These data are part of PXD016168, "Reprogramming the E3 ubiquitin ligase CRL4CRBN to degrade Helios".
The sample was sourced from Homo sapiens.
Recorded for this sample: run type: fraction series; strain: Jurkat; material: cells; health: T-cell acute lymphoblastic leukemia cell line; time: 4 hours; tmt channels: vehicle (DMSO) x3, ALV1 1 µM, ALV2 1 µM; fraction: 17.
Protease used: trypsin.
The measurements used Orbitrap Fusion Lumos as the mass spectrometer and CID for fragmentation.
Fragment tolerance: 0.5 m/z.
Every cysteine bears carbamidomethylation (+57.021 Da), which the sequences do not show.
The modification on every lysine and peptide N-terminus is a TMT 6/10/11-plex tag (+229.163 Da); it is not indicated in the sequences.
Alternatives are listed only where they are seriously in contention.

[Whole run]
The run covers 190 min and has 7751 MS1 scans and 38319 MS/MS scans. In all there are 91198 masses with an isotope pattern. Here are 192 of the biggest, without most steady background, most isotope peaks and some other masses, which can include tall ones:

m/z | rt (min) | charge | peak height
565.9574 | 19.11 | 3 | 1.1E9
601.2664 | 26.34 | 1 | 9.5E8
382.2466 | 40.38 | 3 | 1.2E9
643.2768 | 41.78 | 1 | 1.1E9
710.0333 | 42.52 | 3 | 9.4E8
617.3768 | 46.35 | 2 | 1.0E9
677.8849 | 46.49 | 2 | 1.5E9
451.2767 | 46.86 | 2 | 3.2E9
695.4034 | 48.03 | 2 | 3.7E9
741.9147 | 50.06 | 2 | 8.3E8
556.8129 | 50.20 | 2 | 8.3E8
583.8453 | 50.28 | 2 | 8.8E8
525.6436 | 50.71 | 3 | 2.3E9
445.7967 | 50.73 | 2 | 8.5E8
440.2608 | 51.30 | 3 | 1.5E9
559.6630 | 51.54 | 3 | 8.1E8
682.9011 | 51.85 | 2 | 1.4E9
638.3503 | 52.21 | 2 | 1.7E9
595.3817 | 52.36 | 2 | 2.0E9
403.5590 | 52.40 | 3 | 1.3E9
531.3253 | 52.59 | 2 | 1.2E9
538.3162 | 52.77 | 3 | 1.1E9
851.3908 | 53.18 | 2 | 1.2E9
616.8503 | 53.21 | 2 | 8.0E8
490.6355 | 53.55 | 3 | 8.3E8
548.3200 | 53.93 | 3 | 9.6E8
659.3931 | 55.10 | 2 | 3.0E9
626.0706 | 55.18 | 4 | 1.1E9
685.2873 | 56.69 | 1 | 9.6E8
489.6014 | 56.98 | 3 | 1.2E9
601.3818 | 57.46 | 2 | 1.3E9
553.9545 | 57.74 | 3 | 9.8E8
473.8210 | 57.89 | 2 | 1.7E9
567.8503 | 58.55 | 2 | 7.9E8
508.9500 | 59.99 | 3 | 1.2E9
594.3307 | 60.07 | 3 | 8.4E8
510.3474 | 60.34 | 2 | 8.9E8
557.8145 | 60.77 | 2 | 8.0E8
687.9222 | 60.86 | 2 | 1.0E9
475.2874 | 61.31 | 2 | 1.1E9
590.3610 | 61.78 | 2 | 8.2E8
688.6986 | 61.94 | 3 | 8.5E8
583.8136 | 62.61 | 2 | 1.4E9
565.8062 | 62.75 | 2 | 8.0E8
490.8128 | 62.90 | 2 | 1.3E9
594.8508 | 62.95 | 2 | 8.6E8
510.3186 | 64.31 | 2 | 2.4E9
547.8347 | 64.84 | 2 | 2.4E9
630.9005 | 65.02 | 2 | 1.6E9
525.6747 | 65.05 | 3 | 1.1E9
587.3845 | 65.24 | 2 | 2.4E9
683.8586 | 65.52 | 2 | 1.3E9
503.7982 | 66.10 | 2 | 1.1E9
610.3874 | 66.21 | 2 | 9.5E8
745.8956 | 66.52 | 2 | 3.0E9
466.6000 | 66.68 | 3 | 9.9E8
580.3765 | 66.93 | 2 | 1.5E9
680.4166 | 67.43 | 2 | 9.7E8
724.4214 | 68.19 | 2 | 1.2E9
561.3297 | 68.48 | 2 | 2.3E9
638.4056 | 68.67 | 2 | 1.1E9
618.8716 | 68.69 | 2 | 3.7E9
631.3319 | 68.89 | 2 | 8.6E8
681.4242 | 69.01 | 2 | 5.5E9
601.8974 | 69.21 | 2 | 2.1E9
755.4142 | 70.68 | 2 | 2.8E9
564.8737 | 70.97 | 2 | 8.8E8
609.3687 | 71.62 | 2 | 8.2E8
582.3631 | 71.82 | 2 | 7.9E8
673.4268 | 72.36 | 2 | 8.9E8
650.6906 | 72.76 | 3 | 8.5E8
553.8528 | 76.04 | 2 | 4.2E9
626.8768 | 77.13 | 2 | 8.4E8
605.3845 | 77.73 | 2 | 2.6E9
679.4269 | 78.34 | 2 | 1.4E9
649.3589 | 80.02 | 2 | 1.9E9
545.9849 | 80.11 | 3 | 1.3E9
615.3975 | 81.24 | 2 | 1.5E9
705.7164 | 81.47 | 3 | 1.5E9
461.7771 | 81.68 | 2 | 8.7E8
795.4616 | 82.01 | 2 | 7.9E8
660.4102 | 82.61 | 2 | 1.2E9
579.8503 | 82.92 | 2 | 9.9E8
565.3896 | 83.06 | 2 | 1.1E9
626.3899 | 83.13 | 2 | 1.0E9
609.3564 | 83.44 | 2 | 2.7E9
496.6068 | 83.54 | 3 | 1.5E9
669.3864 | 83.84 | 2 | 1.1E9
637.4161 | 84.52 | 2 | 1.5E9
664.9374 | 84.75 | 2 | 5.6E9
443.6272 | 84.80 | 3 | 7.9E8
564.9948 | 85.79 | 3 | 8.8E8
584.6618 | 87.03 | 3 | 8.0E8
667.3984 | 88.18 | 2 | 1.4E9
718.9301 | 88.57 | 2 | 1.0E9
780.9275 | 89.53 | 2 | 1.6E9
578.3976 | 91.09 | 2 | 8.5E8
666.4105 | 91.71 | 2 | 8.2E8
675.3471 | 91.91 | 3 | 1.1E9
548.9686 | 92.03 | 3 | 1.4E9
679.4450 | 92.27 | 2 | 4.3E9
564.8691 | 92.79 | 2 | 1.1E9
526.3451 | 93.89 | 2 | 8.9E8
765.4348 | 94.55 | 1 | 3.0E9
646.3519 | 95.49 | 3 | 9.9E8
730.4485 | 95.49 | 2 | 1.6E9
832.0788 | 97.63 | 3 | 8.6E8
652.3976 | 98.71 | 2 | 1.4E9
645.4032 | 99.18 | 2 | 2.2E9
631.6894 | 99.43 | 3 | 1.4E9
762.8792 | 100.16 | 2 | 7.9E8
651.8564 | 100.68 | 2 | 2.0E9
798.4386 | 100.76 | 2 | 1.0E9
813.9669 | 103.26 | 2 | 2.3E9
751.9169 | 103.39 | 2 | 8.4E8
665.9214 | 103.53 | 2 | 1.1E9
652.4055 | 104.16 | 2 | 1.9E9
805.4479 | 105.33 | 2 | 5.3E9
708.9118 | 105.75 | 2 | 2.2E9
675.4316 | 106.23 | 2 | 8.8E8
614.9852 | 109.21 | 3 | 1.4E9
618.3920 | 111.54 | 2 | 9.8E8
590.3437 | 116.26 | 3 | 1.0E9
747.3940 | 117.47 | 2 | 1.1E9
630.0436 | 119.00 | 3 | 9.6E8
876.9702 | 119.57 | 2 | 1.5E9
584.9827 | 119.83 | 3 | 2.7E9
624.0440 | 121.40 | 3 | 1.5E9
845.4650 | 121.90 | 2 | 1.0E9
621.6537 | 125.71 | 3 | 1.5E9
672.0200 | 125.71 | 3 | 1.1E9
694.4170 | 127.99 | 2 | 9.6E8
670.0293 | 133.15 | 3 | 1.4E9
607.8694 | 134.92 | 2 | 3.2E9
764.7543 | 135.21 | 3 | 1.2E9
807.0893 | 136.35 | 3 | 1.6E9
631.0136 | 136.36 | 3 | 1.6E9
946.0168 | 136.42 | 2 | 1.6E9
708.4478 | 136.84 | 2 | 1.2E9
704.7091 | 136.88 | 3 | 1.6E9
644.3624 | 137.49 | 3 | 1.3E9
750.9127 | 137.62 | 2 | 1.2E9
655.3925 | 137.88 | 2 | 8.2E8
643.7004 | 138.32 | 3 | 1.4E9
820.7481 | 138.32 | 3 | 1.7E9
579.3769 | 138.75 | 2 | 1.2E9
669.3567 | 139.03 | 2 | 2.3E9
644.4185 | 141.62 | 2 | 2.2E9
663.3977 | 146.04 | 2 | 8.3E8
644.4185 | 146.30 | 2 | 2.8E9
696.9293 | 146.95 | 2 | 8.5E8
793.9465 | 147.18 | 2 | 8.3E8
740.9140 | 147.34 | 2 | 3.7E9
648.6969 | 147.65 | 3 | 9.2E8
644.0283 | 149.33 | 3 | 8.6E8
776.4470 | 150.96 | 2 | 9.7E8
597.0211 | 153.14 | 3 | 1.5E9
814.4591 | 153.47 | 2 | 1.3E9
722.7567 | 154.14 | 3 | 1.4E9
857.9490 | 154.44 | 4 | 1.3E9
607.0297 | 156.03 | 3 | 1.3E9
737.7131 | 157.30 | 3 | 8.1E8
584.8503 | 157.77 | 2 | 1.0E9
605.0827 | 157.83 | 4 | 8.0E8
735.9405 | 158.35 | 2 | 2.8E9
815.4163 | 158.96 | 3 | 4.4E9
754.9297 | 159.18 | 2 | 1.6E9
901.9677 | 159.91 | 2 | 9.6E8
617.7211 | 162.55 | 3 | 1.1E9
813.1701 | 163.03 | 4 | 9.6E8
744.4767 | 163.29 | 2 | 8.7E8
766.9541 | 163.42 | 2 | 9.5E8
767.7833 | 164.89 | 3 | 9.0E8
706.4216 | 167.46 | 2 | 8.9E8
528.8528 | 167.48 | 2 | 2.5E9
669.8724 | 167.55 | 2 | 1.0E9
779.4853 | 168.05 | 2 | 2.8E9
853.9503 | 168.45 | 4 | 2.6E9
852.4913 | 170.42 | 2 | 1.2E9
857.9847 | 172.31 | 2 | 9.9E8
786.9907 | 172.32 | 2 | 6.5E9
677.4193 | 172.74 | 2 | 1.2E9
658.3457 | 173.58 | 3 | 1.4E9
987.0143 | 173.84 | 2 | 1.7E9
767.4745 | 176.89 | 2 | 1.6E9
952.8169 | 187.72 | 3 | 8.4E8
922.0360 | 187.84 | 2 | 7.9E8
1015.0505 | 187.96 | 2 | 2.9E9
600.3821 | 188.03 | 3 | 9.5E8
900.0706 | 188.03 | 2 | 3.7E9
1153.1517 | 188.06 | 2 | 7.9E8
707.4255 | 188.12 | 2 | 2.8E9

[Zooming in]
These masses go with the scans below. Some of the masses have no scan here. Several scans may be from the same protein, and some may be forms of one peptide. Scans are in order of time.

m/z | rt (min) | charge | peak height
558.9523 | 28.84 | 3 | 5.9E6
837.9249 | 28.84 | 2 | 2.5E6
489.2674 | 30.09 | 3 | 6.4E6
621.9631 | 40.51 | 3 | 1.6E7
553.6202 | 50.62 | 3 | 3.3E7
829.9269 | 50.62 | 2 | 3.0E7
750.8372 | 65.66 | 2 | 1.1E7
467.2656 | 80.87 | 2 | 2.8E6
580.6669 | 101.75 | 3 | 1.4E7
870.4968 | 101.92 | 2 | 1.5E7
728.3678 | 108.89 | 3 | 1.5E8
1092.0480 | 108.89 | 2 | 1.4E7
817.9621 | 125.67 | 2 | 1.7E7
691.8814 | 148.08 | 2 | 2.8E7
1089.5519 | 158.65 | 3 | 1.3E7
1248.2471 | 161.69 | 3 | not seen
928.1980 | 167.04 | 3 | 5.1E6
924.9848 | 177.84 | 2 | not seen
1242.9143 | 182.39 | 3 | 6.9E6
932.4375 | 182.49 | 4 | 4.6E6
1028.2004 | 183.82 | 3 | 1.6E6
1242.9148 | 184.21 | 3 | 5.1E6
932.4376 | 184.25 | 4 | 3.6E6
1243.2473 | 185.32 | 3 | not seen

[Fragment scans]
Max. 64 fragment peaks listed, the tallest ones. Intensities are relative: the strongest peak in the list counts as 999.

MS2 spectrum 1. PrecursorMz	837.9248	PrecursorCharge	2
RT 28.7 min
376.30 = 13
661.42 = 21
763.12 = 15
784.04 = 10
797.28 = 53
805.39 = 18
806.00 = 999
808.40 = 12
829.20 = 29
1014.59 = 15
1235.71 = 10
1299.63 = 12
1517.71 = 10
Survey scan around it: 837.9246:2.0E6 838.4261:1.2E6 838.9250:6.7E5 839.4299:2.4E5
Ions assigned: [(376.30, "y1"), (1014.59, "y6"), (661.42, "b4"), (808.40, "b5"), (1299.63, "b9"), (829.20, "precursor-H2O++")]
Leading candidate: NSTEFSQM[Oxidation]EK, probability 0.90
Source protein: Nucleolar protein 8 (NOL8, Q76FK4)

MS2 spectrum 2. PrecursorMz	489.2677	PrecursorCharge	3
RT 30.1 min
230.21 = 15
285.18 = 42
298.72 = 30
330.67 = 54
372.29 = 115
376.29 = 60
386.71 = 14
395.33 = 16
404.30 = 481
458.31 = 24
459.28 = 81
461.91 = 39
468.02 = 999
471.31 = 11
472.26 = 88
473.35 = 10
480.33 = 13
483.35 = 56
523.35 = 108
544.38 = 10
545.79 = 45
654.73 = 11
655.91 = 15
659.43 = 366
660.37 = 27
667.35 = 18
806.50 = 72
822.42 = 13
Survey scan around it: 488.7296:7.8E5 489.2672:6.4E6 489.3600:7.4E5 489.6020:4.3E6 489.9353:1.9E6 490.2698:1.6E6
Ions assigned: [(376.29, "y1"), (523.35, "y2"), (404.30, "y4++"), (461.91, "y5++"), (544.38, "b4"), (659.43, "b5"), (806.50, "b6"), (472.26, "b7++"), (545.79, "b8++"), (483.35, "precursor-H2O+++")]
Leading candidate: TGGVDFHM[Oxidation]K, probability 0.99
Source protein: Nucleolar protein 8 (NOL8, Q76FK4)

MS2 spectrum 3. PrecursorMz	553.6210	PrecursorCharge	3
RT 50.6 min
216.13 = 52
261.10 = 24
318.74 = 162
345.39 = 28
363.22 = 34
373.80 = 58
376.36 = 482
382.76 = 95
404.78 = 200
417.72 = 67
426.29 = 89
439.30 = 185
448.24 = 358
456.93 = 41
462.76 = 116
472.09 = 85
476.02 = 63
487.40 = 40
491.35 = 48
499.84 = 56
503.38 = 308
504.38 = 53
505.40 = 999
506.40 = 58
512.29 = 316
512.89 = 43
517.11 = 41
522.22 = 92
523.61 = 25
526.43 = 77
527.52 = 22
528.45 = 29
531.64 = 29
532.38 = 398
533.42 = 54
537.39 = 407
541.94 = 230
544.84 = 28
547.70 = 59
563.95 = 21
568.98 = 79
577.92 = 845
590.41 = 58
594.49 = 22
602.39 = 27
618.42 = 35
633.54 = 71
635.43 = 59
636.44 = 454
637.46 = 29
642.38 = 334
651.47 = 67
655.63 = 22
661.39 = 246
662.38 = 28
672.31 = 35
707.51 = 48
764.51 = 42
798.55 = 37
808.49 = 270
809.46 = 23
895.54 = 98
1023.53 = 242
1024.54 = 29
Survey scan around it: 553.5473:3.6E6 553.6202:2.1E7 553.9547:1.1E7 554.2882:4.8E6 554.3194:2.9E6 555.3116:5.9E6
Compared with scan 1, the neutral mass is about 15.99 Da lighter. The peaks in common include scan 1's b4, b5 and y1.
Ions assigned: [(376.36, "y1"), (505.40, "y2"), (636.44, "y3"), (318.74, "y3++"), (764.51, "y4"), (382.76, "y4++"), (426.29, "y5++"), (499.84, "y6++"), (532.38, "b3"), (661.39, "b4"), (808.49, "b5"), (404.78, "b5++"), (895.54, "b6"), (448.24, "b6++"), (1023.53, "b7"), (512.29, "b7++"), (577.92, "b8++"), (642.38, "b9++"), (487.40, "y2-H2O"), (618.42, "y3-H2O"), (439.30, "b6-H2O++"), (503.38, "b7-H2O++"), (506.40, "y2 iso1"), (533.42, "b3 iso1"), (637.46, "y3 iso1"), (662.38, "b4 iso1"), (809.46, "b5 iso1"), (1024.54, "b7 iso1")]
Leading candidate: NSTEFSQMEK, probability 0.99
Source protein: Nucleolar protein 8 (NOL8, Q76FK4)

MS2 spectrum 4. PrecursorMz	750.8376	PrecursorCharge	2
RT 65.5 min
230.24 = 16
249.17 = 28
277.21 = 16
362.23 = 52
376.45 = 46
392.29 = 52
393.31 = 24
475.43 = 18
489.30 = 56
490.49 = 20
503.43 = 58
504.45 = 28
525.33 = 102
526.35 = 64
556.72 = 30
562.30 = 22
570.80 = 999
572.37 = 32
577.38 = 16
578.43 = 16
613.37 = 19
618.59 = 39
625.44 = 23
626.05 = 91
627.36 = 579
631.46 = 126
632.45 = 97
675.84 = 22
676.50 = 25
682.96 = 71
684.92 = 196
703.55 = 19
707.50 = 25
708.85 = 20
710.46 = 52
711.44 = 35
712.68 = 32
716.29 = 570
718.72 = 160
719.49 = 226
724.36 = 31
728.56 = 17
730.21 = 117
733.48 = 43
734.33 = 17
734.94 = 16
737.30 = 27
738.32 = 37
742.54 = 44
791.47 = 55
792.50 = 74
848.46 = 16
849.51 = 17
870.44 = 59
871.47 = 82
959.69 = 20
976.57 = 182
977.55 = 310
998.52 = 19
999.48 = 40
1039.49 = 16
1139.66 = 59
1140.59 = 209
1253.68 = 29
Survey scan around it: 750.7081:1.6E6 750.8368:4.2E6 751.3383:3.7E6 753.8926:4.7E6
Ions assigned: [(249.17, "y2"), (525.33, "y4"), (710.46, "y6"), (870.44, "y7"), (503.43, "b2"), (631.46, "b3"), (791.47, "b4"), (848.46, "b5"), (976.57, "b6"), (1139.66, "b7"), (475.43, "a2")]
Leading candidate: CIQCGQYLDD, probability 0.85
Source protein: DNA (cytosine-5)-methyltransferase 1 (DNMT1, P26358)

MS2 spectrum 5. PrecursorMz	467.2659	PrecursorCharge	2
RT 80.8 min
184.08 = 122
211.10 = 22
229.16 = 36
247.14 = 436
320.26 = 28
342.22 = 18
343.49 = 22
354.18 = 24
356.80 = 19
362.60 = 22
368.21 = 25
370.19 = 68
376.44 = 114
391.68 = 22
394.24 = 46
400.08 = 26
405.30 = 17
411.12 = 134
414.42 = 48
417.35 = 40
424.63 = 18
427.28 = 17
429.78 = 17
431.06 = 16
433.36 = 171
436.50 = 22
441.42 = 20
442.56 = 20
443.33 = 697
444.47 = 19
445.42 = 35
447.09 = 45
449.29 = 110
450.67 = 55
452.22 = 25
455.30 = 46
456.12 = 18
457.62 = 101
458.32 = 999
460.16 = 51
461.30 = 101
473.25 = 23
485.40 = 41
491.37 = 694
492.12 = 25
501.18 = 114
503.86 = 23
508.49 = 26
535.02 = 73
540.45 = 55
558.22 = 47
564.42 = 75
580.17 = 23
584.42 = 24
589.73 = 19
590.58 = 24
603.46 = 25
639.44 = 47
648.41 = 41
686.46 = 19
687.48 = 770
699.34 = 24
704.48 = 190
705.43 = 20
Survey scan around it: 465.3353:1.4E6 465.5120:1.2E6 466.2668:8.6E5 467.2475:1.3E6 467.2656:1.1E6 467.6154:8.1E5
Ions assigned: none
Leading candidate: no peptide assigned

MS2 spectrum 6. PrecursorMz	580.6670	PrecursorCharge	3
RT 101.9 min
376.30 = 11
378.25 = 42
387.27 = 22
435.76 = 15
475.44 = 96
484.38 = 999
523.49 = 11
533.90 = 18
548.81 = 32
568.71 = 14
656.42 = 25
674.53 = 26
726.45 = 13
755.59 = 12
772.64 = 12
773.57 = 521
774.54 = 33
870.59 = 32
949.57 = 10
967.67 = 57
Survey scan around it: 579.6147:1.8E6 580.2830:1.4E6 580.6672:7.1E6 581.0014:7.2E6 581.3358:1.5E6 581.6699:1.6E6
Ions assigned: [(387.27, "y7++"), (674.53, "b4"), (656.42, "b4-H2O"), (475.44, "b7-H2O++ or y9-H2O++"), (484.38, "y9++ or b7++"), (773.57, "y7 or b5")]
Leading candidate: IETTVPPSGLNLNR, probability 0.90
Source protein: DNA (cytosine-5)-methyltransferase 1 (DNMT1, P26358)

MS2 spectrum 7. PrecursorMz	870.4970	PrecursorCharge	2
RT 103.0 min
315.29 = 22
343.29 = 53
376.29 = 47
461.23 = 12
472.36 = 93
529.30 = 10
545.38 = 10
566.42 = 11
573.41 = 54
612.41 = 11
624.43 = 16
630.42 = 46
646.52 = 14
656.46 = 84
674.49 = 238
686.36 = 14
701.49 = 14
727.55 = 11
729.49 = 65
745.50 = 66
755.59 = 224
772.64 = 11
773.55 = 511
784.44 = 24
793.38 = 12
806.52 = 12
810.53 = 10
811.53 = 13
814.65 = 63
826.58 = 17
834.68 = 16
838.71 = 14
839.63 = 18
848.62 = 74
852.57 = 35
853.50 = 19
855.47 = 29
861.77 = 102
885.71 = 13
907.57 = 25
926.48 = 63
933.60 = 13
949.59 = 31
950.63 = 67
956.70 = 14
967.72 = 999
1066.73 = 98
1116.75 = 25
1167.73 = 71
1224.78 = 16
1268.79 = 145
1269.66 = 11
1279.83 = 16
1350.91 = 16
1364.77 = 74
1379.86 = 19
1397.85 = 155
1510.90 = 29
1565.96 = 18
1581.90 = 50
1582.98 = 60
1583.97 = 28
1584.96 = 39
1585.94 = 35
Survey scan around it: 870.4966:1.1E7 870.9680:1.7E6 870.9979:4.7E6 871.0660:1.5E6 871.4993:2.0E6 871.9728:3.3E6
Ions assigned: [(967.72, "y9"), (1066.73, "y10"), (1167.73, "y11"), (1268.79, "y12"), (1397.85, "y13"), (343.29, "b1"), (472.36, "b2"), (573.41, "b3"), (674.49, "b4"), (1224.78, "b10"), (1565.96, "b13"), (656.46, "b4-H2O"), (755.59, "b5-H2O"), (315.29, "a1"), (745.50, "a5"), (773.55, "y7 or b5"), (861.77, "precursor-H2O++"), (1269.66, "y12 iso1")]
Leading candidate: IETTVPPSGLNLNR, probability 0.99
Source protein: DNA (cytosine-5)-methyltransferase 1 (DNMT1, P26358)

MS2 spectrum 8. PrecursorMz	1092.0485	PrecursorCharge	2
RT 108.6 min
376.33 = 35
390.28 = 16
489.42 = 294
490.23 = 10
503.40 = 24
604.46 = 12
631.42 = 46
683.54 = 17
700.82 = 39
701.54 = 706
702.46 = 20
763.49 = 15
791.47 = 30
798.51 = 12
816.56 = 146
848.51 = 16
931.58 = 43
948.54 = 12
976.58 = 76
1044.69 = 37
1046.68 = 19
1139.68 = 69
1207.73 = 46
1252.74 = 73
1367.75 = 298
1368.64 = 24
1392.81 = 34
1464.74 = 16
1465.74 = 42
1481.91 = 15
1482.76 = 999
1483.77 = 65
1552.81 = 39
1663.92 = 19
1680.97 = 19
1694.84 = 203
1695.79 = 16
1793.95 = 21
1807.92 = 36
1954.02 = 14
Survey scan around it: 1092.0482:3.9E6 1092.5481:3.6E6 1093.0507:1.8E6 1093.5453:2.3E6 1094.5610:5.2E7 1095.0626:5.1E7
Relative to scan 4, this peptide measures about 682.42 Da heavier. Recurring here: scan 4's b2, b3, b4, b5, b6 and b7. Shifted by that mass: that scan's y2 to 931.58 (y6 here), y4 to 1207.73 (y8 here), y6 to 1392.81 (y10 here), y7 to 1552.81 (y11 here).
Ions assigned: [(376.33, "y1"), (489.42, "y2"), (604.46, "y3"), (701.54, "y4"), (816.56, "y5"), (931.58, "y6"), (1044.69, "y7"), (1207.73, "y8"), (1392.81, "y10"), (1552.81, "y11"), (1793.95, "y13"), (390.28, "b1"), (503.40, "b2"), (631.42, "b3"), (791.47, "b4"), (848.51, "b5"), (976.58, "b6"), (1139.68, "b7"), (1252.74, "b8"), (1367.75, "b9"), (1482.76, "b10"), (1694.84, "b12"), (1807.92, "b13"), (683.54, "y4-H2O"), (798.51, "y5-H2O"), (1663.92, "y12-NH3"), (1464.74, "b10-H2O"), (1465.74, "b10-NH3"), (763.49, "a4"), (948.54, "a6"), (490.23, "y2 iso1"), (702.46, "y4 iso1"), (1368.64, "b9 iso1"), (1483.77, "b10 iso1"), (1695.79, "b12 iso1")]
Leading candidate: CIQCGQYLDDPDLK, probability 0.99
Source protein: DNA (cytosine-5)-methyltransferase 1 (DNMT1, P26358)

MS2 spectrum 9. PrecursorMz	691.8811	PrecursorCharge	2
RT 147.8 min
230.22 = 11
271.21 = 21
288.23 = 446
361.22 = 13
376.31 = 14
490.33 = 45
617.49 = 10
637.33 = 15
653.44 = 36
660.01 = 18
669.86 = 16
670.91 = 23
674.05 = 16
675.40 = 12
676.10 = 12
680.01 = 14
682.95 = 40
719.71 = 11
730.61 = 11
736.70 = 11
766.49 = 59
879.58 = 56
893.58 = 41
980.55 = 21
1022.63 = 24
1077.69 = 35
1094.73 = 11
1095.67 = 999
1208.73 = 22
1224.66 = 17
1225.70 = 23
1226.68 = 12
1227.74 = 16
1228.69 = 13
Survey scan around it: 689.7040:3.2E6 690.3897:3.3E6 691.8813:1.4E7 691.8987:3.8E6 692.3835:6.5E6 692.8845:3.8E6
Ions assigned: [(288.23, "y2"), (893.58, "y7"), (1022.63, "y8"), (490.33, "b2"), (653.44, "b3"), (766.49, "b4"), (879.58, "b5"), (980.55, "b6"), (1095.67, "b7"), (1208.73, "b8"), (271.21, "y2-NH3"), (1077.69, "b7-H2O"), (682.95, "precursor-H2O++")]
Leading candidate: MEYILTDIR, probability 0.99
Source protein: Gamma-tubulin complex component 3 (TUBGCP3, Q96CW5)

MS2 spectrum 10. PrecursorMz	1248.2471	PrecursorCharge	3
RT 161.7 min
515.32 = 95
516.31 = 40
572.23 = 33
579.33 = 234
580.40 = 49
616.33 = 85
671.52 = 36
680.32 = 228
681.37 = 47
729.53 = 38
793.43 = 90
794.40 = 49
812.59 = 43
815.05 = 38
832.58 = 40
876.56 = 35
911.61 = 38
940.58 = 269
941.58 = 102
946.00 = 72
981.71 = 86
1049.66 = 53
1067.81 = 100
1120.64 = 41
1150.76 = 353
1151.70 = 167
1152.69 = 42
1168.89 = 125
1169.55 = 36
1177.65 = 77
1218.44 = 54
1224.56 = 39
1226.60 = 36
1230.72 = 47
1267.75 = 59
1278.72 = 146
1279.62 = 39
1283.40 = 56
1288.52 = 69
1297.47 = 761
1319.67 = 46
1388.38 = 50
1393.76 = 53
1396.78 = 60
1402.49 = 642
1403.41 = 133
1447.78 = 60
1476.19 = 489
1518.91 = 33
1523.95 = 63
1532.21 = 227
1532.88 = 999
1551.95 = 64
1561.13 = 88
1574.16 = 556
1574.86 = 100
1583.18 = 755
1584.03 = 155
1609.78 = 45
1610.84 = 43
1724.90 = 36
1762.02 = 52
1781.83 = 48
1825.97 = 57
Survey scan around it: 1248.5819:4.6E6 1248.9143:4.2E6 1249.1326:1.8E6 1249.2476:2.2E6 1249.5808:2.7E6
Ions assigned: [(579.33, "y4"), (680.32, "y5"), (793.43, "y6"), (940.58, "y7"), (1150.76, "y9"), (1278.72, "y10"), (1609.78, "y13"), (1724.90, "y14"), (1781.83, "y15"), (812.59, "b5"), (911.61, "b6"), (1267.75, "b9"), (1396.78, "b10"), (1762.02, "b13"), (946.00, "b14++"), (981.71, "b15++"), (1067.81, "b17++"), (1168.89, "b19++"), (1297.47, "b21++"), (1402.49, "b23++"), (1532.21, "b25++"), (1583.18, "b26++"), (580.40, "y4 iso1"), (681.37, "y5 iso1"), (794.40, "y6 iso1"), (941.58, "y7 iso1"), (1279.62, "y10 iso1"), (1610.84, "y13 iso1")]
Leading candidate: HAQFVVEQVESYDEAGDSDEQPIFLTPCM[Oxidation]R, probability 0.99
Source protein: DNA (cytosine-5)-methyltransferase 1 (DNMT1, P26358)

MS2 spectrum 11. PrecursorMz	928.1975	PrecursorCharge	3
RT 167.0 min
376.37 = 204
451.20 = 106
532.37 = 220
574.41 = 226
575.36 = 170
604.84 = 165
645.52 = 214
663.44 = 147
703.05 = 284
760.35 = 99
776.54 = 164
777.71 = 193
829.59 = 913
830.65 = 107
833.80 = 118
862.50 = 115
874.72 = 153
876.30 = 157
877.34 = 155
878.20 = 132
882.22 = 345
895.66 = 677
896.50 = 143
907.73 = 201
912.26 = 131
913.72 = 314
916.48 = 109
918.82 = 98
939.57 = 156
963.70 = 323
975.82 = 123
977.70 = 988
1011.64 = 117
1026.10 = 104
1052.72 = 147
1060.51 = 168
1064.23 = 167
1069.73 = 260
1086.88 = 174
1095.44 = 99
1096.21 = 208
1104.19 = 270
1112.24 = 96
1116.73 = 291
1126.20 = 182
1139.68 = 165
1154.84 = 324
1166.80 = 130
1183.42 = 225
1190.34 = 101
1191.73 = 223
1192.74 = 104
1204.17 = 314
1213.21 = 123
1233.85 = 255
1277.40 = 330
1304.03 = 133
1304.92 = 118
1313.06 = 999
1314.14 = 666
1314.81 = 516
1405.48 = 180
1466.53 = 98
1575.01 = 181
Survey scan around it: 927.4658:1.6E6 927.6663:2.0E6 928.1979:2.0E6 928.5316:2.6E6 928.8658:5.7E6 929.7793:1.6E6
Ions assigned: [(376.37, "y1"), (532.37, "y3"), (645.52, "y4"), (829.59, "y6"), (1116.73, "y9"), (1575.01, "y13"), (1104.19, "y18++"), (1139.68, "y19++"), (760.35, "y19+++"), (1183.42, "y20++"), (1233.85, "y21++"), (663.44, "b5"), (776.54, "b6"), (939.57, "b7"), (1052.72, "b8"), (604.84, "b9++"), (777.71, "b12++"), (862.50, "b14++"), (977.70, "b16++"), (1026.10, "b17++"), (1069.73, "b18++"), (1126.20, "b19++"), (1154.84, "b20++"), (1204.17, "b21++"), (1191.73, "b9-NH3"), (830.65, "y6 iso1"), (1192.74, "b9-NH3 iso1")]
Leading candidate: STSASLYIRPTFIGTEPSLGVK, probability 0.99
Source protein: Branched-chain-amino-acid aminotransferase, cytosolic (BCAT1, P54687)

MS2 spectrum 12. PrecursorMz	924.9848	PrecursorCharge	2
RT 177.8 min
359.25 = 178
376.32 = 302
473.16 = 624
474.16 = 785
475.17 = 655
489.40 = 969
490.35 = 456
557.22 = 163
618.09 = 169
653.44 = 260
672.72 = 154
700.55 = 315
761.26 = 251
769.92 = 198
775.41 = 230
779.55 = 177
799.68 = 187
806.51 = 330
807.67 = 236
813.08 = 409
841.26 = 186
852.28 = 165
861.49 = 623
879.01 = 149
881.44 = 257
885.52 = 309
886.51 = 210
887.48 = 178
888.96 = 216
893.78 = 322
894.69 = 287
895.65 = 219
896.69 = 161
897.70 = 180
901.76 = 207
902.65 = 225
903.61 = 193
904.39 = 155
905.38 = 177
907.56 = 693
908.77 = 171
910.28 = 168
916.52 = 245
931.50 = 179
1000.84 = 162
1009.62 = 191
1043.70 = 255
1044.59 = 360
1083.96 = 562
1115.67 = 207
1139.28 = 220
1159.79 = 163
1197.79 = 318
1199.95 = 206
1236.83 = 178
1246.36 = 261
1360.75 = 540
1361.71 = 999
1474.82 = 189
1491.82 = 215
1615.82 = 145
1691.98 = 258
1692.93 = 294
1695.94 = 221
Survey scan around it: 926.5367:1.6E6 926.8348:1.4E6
Ions assigned: [(376.32, "y1"), (489.40, "y2"), (806.51, "y5"), (359.25, "b1"), (653.44, "b3"), (1043.70, "b6"), (1360.75, "b9"), (902.65, "y6-NH3")]
Leading candidate: EMYYNIAMDLK, probability 0.95
Source protein: Nucleolar protein 8 (NOL8, Q76FK4)

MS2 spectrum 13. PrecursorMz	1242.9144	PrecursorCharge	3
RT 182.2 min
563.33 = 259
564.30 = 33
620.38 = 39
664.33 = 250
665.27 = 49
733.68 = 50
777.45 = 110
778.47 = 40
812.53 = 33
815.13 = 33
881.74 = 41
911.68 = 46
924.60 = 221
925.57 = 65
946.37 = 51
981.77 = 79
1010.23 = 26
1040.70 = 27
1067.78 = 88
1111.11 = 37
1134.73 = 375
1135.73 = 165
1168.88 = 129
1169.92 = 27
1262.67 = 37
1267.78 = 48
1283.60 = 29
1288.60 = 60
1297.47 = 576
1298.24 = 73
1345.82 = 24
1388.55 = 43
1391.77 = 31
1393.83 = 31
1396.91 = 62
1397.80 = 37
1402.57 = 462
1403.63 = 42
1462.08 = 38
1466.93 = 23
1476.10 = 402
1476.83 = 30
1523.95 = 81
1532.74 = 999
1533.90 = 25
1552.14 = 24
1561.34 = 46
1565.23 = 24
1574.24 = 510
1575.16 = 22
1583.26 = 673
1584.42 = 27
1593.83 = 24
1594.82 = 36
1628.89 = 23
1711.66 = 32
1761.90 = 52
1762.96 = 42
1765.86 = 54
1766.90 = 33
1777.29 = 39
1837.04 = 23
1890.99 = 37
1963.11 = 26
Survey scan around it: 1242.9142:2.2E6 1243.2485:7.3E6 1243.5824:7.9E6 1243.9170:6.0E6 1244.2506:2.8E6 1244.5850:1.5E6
Against scan 10, this peptide measures about 16.00 Da lighter. The peaks in common include scan 10's b9, b10, b13, b15++, b17++, b19++, b21++ and b23++. Moved by the same mass: scan 10's y4 to 563.33, y5 to 664.33, y6 to 777.45, y7 to 924.60, y9 to 1134.73.
Ions assigned: [(563.33, "y4"), (664.33, "y5"), (777.45, "y6"), (924.60, "y7"), (1134.73, "y9"), (1262.67, "y10"), (1391.77, "y11"), (1593.83, "y13"), (1765.86, "y15"), (1837.04, "y16"), (812.53, "b5"), (911.68, "b6"), (1040.70, "b7"), (1267.78, "b9"), (1396.91, "b10"), (1761.90, "b13"), (1890.99, "b14"), (981.77, "b15++"), (1010.23, "b16++"), (1067.78, "b17++"), (1111.11, "b18++"), (1168.88, "b19++"), (1297.47, "b21++"), (1345.82, "b22++"), (1402.57, "b23++"), (1476.10, "b24++"), (1628.89, "b12-H2O"), (1574.24, "b26-H2O++ or b26-NH3++"), (564.30, "y4 iso1"), (665.27, "y5 iso1"), (778.47, "y6 iso1"), (925.57, "y7 iso1"), (1135.73, "y9 iso1"), (1397.80, "b10 iso1"), (1762.96, "b13 iso1"), (1766.90, "y15 iso1")]
Leading candidate: HAQFVVEQVESYDEAGDSDEQPIFLTPCMR, probability 0.99
Source protein: DNA (cytosine-5)-methyltransferase 1 (DNMT1, P26358)

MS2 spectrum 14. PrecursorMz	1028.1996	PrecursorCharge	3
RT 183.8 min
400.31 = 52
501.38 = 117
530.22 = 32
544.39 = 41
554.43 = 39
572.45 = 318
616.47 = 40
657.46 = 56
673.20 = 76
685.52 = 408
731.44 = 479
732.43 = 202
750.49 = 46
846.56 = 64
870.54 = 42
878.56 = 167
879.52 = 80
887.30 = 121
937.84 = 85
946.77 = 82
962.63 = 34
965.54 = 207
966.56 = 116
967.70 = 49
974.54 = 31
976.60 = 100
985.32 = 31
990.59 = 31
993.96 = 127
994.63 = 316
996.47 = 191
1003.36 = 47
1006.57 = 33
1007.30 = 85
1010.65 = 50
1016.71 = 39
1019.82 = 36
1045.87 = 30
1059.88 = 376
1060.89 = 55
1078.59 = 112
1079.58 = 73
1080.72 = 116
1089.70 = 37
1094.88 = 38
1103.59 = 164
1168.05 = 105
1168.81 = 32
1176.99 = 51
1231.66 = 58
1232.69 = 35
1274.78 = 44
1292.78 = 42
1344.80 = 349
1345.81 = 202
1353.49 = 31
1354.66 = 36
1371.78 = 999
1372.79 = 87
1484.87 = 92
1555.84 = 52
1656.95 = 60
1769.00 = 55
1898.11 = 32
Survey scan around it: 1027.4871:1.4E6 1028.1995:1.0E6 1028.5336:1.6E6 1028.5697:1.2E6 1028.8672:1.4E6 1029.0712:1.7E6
Ions assigned: [(731.44, "y7"), (878.56, "y8"), (965.54, "y9"), (1078.59, "y10"), (1292.78, "y12"), (990.59, "y18++"), (846.56, "b6"), (974.54, "b7"), (1103.59, "b8"), (1231.66, "b9"), (1344.80, "b10"), (946.77, "b15++"), (1003.36, "b16++"), (1059.88, "b17++"), (1274.78, "y12-H2O"), (887.30, "b14-H2O++"), (937.84, "b15-H2O++"), (993.96, "b16-H2O++"), (732.43, "y7 iso1"), (879.52, "y8 iso1"), (966.56, "y9 iso1"), (1079.58, "y10 iso1"), (1232.69, "b9 iso1"), (1345.81, "b10 iso1")]
Leading candidate: LSTESVQEQLPYSVTLISM[Oxidation]PATTEGR, probability 0.90
Source protein: LIM domain kinase 2 (LIMK2, P53671)

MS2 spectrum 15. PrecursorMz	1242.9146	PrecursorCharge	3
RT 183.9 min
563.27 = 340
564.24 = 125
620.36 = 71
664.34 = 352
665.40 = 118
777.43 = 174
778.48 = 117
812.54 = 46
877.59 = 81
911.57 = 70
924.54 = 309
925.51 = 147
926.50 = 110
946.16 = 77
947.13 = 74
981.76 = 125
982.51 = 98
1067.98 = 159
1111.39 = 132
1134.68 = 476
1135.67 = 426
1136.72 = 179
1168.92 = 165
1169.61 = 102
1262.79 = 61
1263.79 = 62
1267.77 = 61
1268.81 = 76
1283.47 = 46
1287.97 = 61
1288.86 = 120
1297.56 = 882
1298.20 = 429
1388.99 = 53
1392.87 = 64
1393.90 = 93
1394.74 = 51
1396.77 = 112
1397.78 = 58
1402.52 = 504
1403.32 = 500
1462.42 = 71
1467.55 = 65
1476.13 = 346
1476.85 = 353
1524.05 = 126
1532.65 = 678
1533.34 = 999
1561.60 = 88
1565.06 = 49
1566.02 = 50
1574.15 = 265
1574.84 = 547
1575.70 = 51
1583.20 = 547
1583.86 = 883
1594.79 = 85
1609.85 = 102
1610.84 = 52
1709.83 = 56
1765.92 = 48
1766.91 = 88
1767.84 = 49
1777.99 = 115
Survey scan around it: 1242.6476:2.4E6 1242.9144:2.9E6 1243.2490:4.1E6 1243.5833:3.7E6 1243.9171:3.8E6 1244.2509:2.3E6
Same precursor as scan 13, but 2 min later. Recurring here: that scan's b24++, y4, y5, y6, y7, y9, y10 and y15.
Ions assigned: [(563.27, "y4"), (664.34, "y5"), (777.43, "y6"), (924.54, "y7"), (1134.68, "y9"), (1262.79, "y10"), (1765.92, "y15"), (812.54, "b5"), (911.57, "b6"), (1267.77, "b9"), (1396.77, "b10"), (946.16, "b14++"), (981.76, "b15++"), (1067.98, "b17++"), (1111.39, "b18++"), (1168.92, "b19++"), (1297.56, "b21++"), (1402.52, "b23++"), (1476.13, "b24++"), (1532.65, "b25++"), (1583.20, "b26++"), (1574.15, "b26-H2O++ or b26-NH3++"), (564.24, "y4 iso1"), (665.40, "y5 iso1"), (925.51, "y7 iso1"), (1135.67, "y9 iso1"), (1397.78, "b10 iso1")]
Leading candidate: HAQFVVEQVESYDEAGDSDEQPIFLTPCMR, probability 0.99
Source protein: DNA (cytosine-5)-methyltransferase 1 (DNMT1, P26358)

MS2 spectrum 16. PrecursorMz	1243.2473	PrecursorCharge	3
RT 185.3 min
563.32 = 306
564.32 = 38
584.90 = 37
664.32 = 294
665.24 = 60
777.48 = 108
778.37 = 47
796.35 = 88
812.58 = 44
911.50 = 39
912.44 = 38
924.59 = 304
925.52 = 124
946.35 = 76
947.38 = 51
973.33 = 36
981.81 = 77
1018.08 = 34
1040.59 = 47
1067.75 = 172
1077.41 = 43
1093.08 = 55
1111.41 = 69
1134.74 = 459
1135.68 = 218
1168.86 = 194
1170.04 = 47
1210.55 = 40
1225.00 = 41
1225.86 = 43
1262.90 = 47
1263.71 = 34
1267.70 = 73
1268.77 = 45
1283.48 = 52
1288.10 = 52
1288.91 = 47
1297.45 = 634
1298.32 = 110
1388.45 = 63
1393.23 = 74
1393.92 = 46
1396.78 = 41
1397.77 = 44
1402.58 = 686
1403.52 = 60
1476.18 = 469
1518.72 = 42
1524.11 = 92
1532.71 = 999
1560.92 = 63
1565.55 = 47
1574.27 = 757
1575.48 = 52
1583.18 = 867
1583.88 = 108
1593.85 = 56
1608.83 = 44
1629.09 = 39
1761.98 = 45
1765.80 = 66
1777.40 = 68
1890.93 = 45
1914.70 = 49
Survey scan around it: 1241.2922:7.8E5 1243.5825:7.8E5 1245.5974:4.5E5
Compared with scan 15, this peptide measures about 1.00 Da heavier. The peaks in common include scan 15's b26++, y4, y5, y6, y7, y9, y10 and y15.
Ions assigned: [(563.32, "y4"), (664.32, "y5"), (777.48, "y6"), (924.59, "y7"), (1134.74, "y9"), (1262.90, "y10"), (1593.85, "y13"), (1765.80, "y15"), (812.58, "b5"), (911.50, "b6"), (1040.59, "b7"), (1397.77, "b10"), (1067.75, "b17++"), (1168.86, "b19++"), (1297.45, "b21++"), (1402.58, "b23++"), (1476.18, "b24++"), (1532.71, "b25++"), (1583.18, "b26++"), (1777.40, "b29++"), (1524.11, "b25-H2O++"), (1574.27, "b26-H2O++"), (564.32, "y4 iso1"), (665.24, "y5 iso1"), (778.37, "y6 iso1"), (925.52, "y7 iso1"), (1135.68, "y9 iso1"), (1263.71, "y10 iso1")]
Leading candidate: HAQFVVEQ[Deamidated]VESYDEAGDSDEQPIFLTPCMR, probability 0.80 or HAQ[Deamidated]FVVEQVESYDEAGDSDEQPIFLTPCMR, probability 0.05
Too few site-determining ions to place the modification firmly.
Source protein: DNA (cytosine-5)-methyltransferase 1 (DNMT1, P26358)

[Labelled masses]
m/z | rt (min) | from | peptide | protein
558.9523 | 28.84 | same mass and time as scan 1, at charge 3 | NSTEFSQM[Oxidation]EK | NOL8
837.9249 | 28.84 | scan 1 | NSTEFSQM[Oxidation]EK | NOL8
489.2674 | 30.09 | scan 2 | TGGVDFHM[Oxidation]K | NOL8
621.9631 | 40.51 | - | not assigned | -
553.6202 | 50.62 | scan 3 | NSTEFSQMEK | NOL8
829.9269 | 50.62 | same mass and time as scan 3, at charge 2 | NSTEFSQMEK | NOL8
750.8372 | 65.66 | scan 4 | CIQCGQYLDD | DNMT1
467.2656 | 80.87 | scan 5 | not assigned | -
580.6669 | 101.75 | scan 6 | IETTVPPSGLNLNR | DNMT1
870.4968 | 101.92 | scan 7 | IETTVPPSGLNLNR | DNMT1
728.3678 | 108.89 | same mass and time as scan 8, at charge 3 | CIQCGQYLDDPDLK | DNMT1
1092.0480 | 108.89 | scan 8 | CIQCGQYLDDPDLK | DNMT1
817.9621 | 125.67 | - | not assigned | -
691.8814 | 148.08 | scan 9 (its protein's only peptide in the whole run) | MEYILTDIR | TUBGCP3 (rests on one peptide)
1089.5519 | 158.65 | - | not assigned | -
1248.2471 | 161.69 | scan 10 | HAQFVVEQVESYDEAGDSDEQPIFLTPCM[Oxidation]R | DNMT1
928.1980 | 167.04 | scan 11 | STSASLYIRPTFIGTEPSLGVK | BCAT1
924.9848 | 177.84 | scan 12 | EMYYNIAMDLK | NOL8
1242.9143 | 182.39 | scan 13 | HAQFVVEQVESYDEAGDSDEQPIFLTPCMR | DNMT1
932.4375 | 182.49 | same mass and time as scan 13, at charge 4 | HAQFVVEQVESYDEAGDSDEQPIFLTPCMR | DNMT1
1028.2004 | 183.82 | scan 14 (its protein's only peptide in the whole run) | LSTESVQEQLPYSVTLISM[Oxidation]PATTEGR | LIMK2 (rests on one peptide)
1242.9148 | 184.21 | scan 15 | HAQFVVEQVESYDEAGDSDEQPIFLTPCMR | DNMT1
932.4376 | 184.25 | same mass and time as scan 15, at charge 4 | HAQFVVEQVESYDEAGDSDEQPIFLTPCMR | DNMT1
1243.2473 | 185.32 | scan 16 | HAQFVVEQ[Deamidated]VESYDEAGDSDEQPIFLTPCMR (site uncertain) | DNMT1

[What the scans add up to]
- Scans 1, 2, 3 and 12: 3 peptides of Nucleolar protein 8 (NOL8, Q76FK4). These scans cover residues 120-128, 396-405 and 988-998 of its 1167 residues.
- Scans 4, 6, 7, 8, 10, 13, 15 and 16: 4 peptides of DNA (cytosine-5)-methyltransferase 1 (DNMT1, P26358). These scans cover residues 353-366, 531-544 and 553-582 of its 1616 residues.